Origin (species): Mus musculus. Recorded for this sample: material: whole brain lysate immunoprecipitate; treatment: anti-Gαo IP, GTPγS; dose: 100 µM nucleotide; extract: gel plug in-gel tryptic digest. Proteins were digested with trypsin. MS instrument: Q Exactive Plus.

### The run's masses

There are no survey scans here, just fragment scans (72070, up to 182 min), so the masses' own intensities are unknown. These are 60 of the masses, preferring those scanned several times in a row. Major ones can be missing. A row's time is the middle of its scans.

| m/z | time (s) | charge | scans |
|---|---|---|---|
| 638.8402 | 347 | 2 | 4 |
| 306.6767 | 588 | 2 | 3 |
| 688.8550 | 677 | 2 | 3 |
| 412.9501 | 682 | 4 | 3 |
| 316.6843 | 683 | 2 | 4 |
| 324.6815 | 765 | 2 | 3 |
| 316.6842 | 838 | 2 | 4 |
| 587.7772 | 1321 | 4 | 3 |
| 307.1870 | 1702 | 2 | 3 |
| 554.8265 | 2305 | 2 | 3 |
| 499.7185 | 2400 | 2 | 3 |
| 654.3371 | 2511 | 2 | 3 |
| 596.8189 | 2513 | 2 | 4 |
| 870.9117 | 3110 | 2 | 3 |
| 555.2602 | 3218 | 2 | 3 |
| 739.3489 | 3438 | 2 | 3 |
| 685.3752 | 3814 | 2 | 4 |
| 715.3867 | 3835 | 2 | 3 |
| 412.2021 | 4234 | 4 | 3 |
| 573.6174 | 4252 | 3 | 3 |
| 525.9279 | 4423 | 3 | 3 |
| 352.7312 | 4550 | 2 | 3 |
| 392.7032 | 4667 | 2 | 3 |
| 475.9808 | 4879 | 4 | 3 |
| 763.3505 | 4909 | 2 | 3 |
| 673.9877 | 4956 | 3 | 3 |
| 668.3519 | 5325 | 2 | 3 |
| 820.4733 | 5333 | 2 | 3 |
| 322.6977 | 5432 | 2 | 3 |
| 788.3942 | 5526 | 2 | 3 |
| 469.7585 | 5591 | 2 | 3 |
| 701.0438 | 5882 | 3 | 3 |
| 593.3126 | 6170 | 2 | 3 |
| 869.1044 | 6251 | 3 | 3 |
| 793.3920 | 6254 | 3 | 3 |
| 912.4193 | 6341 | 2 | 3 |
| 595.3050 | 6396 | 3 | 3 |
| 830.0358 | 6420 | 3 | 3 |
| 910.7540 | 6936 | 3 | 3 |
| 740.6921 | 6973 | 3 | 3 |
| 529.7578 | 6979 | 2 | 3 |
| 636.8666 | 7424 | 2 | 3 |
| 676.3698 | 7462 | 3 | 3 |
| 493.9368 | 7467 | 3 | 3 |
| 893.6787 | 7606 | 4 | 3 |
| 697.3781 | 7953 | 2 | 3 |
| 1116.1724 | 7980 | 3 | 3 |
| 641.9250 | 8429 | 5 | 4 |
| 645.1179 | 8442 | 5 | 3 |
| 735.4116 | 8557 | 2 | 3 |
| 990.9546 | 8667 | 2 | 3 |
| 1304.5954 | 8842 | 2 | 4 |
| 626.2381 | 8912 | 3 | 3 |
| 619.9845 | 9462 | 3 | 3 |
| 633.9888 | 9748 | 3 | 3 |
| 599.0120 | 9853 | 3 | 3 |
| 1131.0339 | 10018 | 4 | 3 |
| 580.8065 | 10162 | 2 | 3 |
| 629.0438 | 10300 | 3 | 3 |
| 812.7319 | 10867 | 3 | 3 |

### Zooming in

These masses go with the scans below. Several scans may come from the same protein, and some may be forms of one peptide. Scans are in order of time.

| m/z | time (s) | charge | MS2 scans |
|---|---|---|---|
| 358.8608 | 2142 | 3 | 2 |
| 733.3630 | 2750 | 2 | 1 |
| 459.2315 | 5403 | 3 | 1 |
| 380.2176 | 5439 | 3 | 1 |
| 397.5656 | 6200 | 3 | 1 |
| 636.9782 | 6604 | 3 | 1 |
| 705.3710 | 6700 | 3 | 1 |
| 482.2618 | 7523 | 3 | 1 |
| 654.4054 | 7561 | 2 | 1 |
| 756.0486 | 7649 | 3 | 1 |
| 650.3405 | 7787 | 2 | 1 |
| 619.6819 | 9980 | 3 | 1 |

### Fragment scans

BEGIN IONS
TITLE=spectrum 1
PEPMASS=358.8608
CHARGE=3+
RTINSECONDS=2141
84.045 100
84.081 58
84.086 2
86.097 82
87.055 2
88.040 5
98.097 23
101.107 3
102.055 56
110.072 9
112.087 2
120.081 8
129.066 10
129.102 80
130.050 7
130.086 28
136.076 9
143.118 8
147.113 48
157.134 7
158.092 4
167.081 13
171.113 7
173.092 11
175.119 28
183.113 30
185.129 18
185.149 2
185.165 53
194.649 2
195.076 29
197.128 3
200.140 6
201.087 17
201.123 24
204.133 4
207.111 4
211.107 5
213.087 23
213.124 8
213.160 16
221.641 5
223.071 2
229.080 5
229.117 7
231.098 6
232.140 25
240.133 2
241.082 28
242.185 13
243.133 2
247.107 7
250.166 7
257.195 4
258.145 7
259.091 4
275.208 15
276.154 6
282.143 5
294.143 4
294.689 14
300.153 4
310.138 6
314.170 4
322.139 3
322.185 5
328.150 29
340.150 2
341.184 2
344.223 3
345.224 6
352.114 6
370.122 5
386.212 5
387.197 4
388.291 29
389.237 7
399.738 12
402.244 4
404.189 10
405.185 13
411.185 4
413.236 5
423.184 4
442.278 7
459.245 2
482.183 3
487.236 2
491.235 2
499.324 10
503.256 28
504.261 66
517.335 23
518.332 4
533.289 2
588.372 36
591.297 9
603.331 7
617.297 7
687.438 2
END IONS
Call: EEEVAKLEK [very strong]
What each peak is:
  147.113 y1
  276.154 y2
  389.237 y3
  517.335 y4
  588.372 y5
  294.689 y5 2+
  687.438 y6
  344.223 y6 2+
  259.091 b2
  129.102 y1-H2O
  130.086 y1-NH3
  258.145 y2-H2O
  499.324 y4-H2O
  250.166 y4-H2O 2+
  399.738 y7-H2O 2+
  241.082 b2-H2O
  370.122 b3-H2O
  102.055 a1
  231.098 a2
  282.143 int(EVA-H2O)
  300.153 int(EVA)
  84.045 Imm-E-H2O
  84.081 Imm-K-NH3
  86.097 Imm-L/I
  101.107 Imm-K

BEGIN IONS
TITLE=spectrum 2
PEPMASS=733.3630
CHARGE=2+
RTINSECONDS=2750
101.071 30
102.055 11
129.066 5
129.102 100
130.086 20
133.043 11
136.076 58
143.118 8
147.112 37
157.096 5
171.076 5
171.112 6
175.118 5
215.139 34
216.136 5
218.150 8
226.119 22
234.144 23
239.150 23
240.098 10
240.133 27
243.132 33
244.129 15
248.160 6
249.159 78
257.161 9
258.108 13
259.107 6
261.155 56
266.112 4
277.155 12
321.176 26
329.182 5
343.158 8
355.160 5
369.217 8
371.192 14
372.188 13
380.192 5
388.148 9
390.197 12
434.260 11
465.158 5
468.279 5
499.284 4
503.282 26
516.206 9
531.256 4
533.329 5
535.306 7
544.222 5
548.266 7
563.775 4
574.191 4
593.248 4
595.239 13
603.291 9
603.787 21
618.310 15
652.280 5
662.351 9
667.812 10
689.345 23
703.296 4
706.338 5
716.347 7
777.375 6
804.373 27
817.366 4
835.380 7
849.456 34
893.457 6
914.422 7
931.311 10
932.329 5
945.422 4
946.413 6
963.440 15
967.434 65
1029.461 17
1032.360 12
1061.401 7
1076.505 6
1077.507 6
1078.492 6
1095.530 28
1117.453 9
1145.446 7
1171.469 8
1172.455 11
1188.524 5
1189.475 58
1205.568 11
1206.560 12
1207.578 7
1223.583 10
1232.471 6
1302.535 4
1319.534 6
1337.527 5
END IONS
Call: IEQKYDADLENK [very strong]
What each peak is:
  147.112 y1
  261.155 y2
  390.197 y3
  503.282 y4
  618.310 y5
  689.345 y6
  804.373 y7
  967.434 y8
  1095.530 y9
  548.266 y9 2+
  1223.583 y10
  243.132 b2
  371.192 b3
  499.284 b4
  662.351 b5
  777.375 b6
  963.440 b8
  1205.568 b10
  603.291 b10 2+
  129.102 y1-H2O
  130.086 y1-NH3
  244.129 y2-NH3
  372.188 y3-H2O
  1078.492 y9-NH3
  1206.560 y10-NH3
  603.787 y10-NH3 2+
  667.812 y11-H2O 2+
  945.422 b8-H2O
  946.413 b8-NH3
  215.139 a2
  240.098 int(EQ-H2O)
  257.161 int(QK)
  258.108 int(EQ)
  465.158 int(YDAD)
  101.071 Imm-Q
  102.055 Imm-E
  136.076 Imm-Y

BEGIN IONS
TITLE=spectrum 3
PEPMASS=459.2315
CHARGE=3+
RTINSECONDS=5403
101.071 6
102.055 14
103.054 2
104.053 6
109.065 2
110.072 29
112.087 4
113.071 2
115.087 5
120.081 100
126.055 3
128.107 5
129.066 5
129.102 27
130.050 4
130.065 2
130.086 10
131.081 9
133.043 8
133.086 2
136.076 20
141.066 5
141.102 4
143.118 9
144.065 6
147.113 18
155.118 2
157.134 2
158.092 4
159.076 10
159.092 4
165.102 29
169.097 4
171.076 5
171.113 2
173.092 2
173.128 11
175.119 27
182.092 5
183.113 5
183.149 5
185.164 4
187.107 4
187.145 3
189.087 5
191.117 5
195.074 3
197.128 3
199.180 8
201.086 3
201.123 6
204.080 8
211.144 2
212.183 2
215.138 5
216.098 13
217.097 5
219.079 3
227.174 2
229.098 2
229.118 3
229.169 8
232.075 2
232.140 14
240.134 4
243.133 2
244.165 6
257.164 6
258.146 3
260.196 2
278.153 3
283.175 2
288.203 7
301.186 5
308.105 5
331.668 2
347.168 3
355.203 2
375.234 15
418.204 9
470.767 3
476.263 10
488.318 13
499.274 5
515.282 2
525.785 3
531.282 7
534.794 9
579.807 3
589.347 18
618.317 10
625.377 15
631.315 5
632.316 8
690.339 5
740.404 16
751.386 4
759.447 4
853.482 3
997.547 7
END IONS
Call: FC(cam)AGSIDHISIR [very strong]
What each peak is:
  175.119 y1
  288.203 y2
  375.234 y3
  488.318 y4
  625.377 y5
  740.404 y6
  853.482 y7
  470.767 y8 2+
  997.547 y9
  499.274 y9 2+
  534.794 y10 2+
  308.105 b2
  158.092 y1-NH3
  525.785 y10-H2O 2+
  216.098 int(AGS)
  240.134 int(GSI-H2O)
  258.146 int(GSI)
  110.072 Imm-H
  112.087 Imm-R-NH3
  120.081 Imm-F
  133.043 Imm-C(cam)

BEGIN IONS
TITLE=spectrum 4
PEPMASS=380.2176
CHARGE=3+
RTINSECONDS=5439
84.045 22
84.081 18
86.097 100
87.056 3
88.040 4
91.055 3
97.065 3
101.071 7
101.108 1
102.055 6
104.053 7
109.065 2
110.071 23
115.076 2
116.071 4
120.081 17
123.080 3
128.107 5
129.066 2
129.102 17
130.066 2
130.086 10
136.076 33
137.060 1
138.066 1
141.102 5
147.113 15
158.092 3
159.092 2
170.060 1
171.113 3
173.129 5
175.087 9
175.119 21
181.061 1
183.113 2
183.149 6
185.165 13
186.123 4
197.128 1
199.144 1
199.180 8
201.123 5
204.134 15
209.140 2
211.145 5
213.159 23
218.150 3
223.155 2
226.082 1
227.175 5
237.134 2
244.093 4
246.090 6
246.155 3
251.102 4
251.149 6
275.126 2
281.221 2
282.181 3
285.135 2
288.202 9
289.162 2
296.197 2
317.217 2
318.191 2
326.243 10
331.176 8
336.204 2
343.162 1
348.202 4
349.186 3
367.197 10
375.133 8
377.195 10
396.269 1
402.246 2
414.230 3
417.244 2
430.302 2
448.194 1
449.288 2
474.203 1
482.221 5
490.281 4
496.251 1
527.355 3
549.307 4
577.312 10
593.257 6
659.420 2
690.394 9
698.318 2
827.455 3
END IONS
Call: TPLHLSIMAR [very strong]
What each peak is:
  175.119 y1
  246.155 y2
  377.195 y3
  490.281 y4
  577.312 y5
  289.162 y5 2+
  690.394 y6
  827.455 y7
  414.230 y7 2+
  158.092 y1-NH3
  171.113 a2
  348.202 int(PLH)
  86.097 Imm-L/I
  104.053 Imm-M
  110.071 Imm-H

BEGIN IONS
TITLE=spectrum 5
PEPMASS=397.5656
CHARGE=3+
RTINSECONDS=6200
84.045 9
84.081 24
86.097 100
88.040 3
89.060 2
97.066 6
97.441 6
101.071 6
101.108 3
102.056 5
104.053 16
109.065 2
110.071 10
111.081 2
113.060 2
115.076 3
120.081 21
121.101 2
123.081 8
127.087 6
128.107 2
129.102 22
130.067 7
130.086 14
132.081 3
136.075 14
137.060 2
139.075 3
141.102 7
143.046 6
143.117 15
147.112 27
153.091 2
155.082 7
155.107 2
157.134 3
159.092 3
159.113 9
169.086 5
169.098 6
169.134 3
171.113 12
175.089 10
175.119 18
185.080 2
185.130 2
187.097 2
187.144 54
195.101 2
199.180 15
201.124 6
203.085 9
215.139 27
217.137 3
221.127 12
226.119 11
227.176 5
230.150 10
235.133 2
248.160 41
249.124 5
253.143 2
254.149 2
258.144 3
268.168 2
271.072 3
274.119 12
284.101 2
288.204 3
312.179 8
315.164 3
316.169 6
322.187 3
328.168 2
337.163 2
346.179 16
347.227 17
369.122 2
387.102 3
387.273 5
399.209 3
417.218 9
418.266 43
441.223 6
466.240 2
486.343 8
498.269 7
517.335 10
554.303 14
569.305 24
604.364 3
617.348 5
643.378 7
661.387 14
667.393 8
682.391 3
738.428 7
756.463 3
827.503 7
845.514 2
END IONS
Call: TLMALGSVAVTK [very strong]
What each peak is:
  147.112 y1
  248.160 y2
  347.227 y3
  418.266 y4
  517.335 y5
  604.364 y6
  661.387 y7
  845.514 y9
  215.139 b2
  346.179 b3
  417.218 b4
  129.102 y1-H2O
  130.086 y1-NH3
  230.150 y2-H2O
  201.124 y4-NH3 2+
  643.378 y7-H2O
  322.187 y7-H2O 2+
  756.463 y8-H2O
  827.503 y9-H2O
  328.168 b3-H2O
  399.209 b4-H2O
  569.305 b6-H2O
  187.144 a2
  143.117 int(LG-CO)
  157.134 int(AL-CO)
  171.113 int(LG)
  175.089 int(MA-CO)
  185.130 int(AL)
  203.085 int(MA)
  258.144 int(LGS)
  315.164 int(GSVA)
  316.169 int(LMA)
  84.081 Imm-K-NH3
  86.097 Imm-L/I
  101.108 Imm-K
  104.053 Imm-M

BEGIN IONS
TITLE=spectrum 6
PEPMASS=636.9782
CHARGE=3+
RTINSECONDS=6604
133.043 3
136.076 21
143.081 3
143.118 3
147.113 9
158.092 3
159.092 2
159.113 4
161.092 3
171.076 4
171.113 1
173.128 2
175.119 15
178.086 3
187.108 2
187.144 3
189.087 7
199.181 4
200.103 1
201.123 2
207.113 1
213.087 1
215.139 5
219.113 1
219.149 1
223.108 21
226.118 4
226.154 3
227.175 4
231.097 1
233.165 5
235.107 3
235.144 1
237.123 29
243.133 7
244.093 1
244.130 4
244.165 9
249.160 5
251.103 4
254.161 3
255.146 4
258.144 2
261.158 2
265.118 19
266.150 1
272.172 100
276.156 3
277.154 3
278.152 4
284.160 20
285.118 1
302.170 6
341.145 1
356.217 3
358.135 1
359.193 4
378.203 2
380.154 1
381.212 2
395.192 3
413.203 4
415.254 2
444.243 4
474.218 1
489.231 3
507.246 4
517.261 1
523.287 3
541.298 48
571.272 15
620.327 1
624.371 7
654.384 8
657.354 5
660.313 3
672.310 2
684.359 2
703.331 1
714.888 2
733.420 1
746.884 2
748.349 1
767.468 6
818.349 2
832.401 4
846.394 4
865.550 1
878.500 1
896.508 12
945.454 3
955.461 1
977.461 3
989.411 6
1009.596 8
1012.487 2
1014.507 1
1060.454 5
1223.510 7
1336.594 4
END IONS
Call: STILYAGNDKWC(cam)LDPR [strong]
What each peak is:
  175.119 y1
  272.172 y2
  660.313 y5
  846.394 y6
  189.087 b2
  302.170 b3
  415.254 b4
  158.092 y1-NH3
  254.161 y2-H2O
  255.146 y2-NH3
  171.076 b2-H2O
  284.160 b3-H2O
  161.092 a2
  358.135 int(AGND)
  133.043 Imm-C(cam)
  136.076 Imm-Y
  159.092 Imm-W

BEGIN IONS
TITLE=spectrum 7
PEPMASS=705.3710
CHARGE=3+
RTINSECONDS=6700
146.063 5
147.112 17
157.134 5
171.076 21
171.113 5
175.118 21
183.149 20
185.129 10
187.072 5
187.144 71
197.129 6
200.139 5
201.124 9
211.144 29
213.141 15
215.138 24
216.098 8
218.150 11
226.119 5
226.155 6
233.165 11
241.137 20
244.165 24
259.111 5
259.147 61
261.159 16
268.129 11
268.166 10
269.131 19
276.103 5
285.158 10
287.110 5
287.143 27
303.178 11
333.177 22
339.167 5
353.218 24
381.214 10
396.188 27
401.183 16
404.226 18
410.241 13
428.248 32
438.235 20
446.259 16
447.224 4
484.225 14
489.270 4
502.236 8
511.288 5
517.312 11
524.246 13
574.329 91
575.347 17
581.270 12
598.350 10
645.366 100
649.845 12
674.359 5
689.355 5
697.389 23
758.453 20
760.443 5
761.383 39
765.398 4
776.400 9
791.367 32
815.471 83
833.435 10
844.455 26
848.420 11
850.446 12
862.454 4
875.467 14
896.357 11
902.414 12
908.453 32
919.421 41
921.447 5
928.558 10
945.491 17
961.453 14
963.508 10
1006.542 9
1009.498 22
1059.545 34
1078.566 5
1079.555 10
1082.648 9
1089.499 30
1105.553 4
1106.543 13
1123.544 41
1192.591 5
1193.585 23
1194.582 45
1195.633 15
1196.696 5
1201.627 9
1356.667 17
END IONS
Call: GPP(ox)GAQGPPGSP(ox)GPLGIAGLTGAR [weak]; else GP(ox)PGAQGPPGSP(ox)GPLGIAGLTGAR [very weak]
Localization is not certain.
What each peak is for the leading candidate:
  175.118 y1
  303.178 y3
  404.226 y4
  517.312 y5
  574.329 y6
  645.366 y7
  758.453 y8
  815.471 y9
  928.558 y10
  1082.648 y12
  598.350 y13 2+
  268.129 b3
  396.188 b5
  524.246 b6
  581.270 b7
  919.421 b11
  1089.499 b13
  1356.667 b16
  902.414 b11-NH3
  268.166 int(GPL)
  339.167 int(PP(ox)GA)
  381.214 int(P(ox)GPL)
  438.235 int(P(ox)GPLG)

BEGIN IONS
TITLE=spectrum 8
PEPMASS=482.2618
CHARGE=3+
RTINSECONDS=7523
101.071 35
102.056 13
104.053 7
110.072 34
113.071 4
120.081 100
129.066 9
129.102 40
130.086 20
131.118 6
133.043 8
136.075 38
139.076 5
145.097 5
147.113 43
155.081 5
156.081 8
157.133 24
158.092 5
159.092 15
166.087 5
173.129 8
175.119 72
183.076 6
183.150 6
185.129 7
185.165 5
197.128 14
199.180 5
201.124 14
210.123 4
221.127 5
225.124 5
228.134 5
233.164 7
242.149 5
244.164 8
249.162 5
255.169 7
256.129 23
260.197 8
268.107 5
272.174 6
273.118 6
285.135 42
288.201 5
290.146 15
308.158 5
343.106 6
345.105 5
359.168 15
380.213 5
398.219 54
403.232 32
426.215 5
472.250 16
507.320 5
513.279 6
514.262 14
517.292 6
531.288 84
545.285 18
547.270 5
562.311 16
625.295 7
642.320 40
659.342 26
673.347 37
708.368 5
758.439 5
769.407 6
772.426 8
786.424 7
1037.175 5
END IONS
Call: FHLFQLQQLDR [very strong]
What each peak is:
  175.119 y1
  290.146 y2
  403.232 y3
  531.288 y4
  659.342 y5
  772.426 y6
  285.135 b2
  398.219 b3
  545.285 b4
  673.347 b5
  786.424 b6
  158.092 y1-NH3
  273.118 y2-NH3
  513.279 y4-H2O
  514.262 y4-NH3
  642.320 y5-NH3
  380.213 b3-H2O
  769.407 b6-NH3
  517.292 a4
  758.439 a6
  242.149 int(QL)
  101.071 Imm-Q
  110.072 Imm-H
  120.081 Imm-F

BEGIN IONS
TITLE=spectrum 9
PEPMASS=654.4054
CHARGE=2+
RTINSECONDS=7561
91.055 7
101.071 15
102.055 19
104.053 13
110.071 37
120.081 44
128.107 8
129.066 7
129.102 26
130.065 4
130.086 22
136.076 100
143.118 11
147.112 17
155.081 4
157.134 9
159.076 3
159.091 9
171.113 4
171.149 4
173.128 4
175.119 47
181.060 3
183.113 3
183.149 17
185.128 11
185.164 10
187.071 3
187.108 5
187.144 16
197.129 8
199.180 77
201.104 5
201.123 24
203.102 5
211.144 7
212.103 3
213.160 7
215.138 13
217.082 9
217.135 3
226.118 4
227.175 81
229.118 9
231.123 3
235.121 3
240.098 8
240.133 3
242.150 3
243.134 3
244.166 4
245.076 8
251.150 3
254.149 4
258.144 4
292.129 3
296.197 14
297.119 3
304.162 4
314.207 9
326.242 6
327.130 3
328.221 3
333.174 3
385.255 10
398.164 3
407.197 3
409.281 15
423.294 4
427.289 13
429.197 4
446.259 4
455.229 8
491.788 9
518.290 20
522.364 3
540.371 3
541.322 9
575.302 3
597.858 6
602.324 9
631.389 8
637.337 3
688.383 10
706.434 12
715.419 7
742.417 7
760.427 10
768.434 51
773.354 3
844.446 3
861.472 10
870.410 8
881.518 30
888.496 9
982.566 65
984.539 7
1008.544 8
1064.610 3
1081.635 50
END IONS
Call: ILVTLLHTLER [very strong]
What each peak is:
  175.119 y1
  304.162 y2
  518.290 y4
  768.434 y6
  881.518 y7
  982.566 y8
  491.788 y8 2+
  1081.635 y9
  541.322 y9 2+
  597.858 y10 2+
  227.175 b2
  326.242 b3
  427.289 b4
  540.371 b5
  637.337 y5-H2O
  1064.610 y9-NH3
  409.281 b4-H2O
  522.364 b5-H2O
  199.180 a2
  173.128 int(VT-CO)
  183.113 int(VT-H2O)
  185.164 int(LV-CO)
  187.144 int(TL-CO)
  197.129 int(TL-H2O)
  201.123 int(VT)
  213.160 int(LV)
  215.138 int(TL)
  243.134 int(LE)
  251.150 int(LH)
  296.197 int(LVT-H2O)
  314.207 int(LVT)
  328.221 int(TLL)
  102.055 Imm-E
  110.071 Imm-H
Looks chimeric with: QGQIDNQYQSLLELGEK (3+), giving y1 147.112, y3 333.174, y4 446.259, y5 575.302, y6 688.383, y8 888.496

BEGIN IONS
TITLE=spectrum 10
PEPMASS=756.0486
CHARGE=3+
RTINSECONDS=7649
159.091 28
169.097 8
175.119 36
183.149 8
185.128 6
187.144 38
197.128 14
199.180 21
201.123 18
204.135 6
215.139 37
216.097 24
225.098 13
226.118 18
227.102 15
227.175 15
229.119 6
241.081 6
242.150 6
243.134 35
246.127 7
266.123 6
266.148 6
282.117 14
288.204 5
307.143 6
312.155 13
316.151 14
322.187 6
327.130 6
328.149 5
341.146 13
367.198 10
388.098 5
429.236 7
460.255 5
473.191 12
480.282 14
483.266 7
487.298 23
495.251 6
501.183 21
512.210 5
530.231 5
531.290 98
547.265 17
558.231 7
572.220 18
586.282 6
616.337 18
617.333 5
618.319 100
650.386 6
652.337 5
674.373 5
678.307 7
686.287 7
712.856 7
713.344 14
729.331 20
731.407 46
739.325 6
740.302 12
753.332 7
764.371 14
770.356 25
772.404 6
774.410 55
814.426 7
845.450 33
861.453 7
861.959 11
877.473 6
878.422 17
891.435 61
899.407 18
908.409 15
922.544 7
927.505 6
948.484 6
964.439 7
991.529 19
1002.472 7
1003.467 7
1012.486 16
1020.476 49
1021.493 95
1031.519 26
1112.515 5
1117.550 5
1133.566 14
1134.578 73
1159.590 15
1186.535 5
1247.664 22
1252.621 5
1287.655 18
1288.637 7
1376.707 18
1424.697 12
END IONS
Call: unknown

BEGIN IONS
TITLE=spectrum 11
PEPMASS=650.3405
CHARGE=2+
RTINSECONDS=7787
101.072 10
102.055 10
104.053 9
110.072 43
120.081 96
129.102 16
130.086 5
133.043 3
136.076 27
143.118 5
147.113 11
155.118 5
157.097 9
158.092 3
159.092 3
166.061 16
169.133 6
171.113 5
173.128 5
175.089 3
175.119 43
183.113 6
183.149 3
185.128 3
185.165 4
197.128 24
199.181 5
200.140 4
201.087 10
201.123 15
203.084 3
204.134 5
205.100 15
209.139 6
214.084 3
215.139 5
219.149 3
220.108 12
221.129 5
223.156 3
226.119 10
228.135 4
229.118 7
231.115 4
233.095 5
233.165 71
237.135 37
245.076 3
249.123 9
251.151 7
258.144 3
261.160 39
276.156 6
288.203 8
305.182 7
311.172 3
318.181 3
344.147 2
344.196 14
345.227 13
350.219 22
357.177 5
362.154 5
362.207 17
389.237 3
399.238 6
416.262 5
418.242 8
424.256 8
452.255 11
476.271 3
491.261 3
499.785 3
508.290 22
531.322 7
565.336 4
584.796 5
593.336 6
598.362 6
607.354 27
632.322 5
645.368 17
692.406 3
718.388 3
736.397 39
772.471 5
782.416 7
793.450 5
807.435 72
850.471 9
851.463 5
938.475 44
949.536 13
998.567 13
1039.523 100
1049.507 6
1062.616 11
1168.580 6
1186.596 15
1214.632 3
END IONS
Call: IFTMAEVYGIR [very strong]
What each peak is:
  175.119 y1
  288.203 y2
  345.227 y3
  508.290 y4
  607.354 y5
  736.397 y6
  807.435 y7
  938.475 y8
  1039.523 y9
  1186.596 y10
  261.160 b2
  362.207 b3
  158.092 y1-NH3
  491.261 y4-NH3
  718.388 y6-H2O
  1168.580 y10-H2O
  584.796 y10-H2O 2+
  344.196 b3-H2O
  233.165 a2
  143.118 int(GI-CO)
  171.113 int(GI)
  175.089 int(MA-CO)
  201.087 int(AE)
  201.123 int(EV-CO)
  203.084 int(MA)
  205.100 int(TM-CO)
  221.129 int(FT-CO)
  229.118 int(EV)
  231.115 int(FT-H2O)
  233.095 int(TM)
  249.123 int(FT)
  102.055 Imm-E
  104.053 Imm-M
  120.081 Imm-F
  136.076 Imm-Y

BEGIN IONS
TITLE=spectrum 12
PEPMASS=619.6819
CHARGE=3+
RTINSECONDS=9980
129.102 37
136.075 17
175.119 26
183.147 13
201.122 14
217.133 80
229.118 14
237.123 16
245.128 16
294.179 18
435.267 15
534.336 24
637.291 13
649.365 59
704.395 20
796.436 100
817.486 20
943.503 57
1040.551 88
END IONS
Call: TYKPITIPFFDVFLR [very strong]
What each peak is:
  175.119 y1
  435.267 y3
  534.336 y4
  649.365 y5
  796.436 y6
  943.503 y7
  1040.551 y8
  704.395 b6
  817.486 b7
  237.123 a2
  217.133 int(PF-CO)
  245.128 int(PF)
  136.075 Imm-Y

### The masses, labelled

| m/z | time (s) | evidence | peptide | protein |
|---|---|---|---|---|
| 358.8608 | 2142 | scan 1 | EEEVAKLEK | Ankfy1 |
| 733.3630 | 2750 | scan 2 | IEQKYDADLENK | Tagln3 |
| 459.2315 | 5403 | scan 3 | FC(cam)AGSIDHISIR | Mical2 |
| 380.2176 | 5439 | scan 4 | TPLHLSIMAR | Ankfy1 |
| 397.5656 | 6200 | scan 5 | TLMALGSVAVTK | Tagln3 |
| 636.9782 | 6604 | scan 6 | STILYAGNDKWC(cam)LDPR | Ntm |
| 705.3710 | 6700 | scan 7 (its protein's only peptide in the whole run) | GPP(ox)GAQGPPGSP(ox)GPLGIAGLTGAR (only a guess) | Col3a1, if the peptide is right (rests on one peptide) |
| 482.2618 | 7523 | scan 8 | FHLFQLQQLDR | Cul9 |
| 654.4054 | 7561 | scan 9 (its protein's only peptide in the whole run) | ILVTLLHTLER | Acat2 (rests on one peptide) |
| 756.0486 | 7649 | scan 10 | unlabelled | - |
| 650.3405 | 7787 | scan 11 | IFTMAEVYGIR | Ipo9 |
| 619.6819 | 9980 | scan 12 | TYKPITIPFFDVFLR | Cul9 |

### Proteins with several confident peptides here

- Scans 1 and 4: 2 peptides of Rabankyrin-5 (Ankfy1, Q810B6). These scans cover residues 3-11 and 369-378 of its 1169 residues.
- Scans 2 and 5: 2 peptides of Transgelin-3 (Tagln3, Q9R1Q8). These scans cover residues 18-29 and 128-139 of its 199 residues.
- Scans 8 and 12: 2 peptides of Cullin-9 (Cul9, Q80TT8). These scans cover residues 1142-1156 and 1651-1661 of its 2530 residues.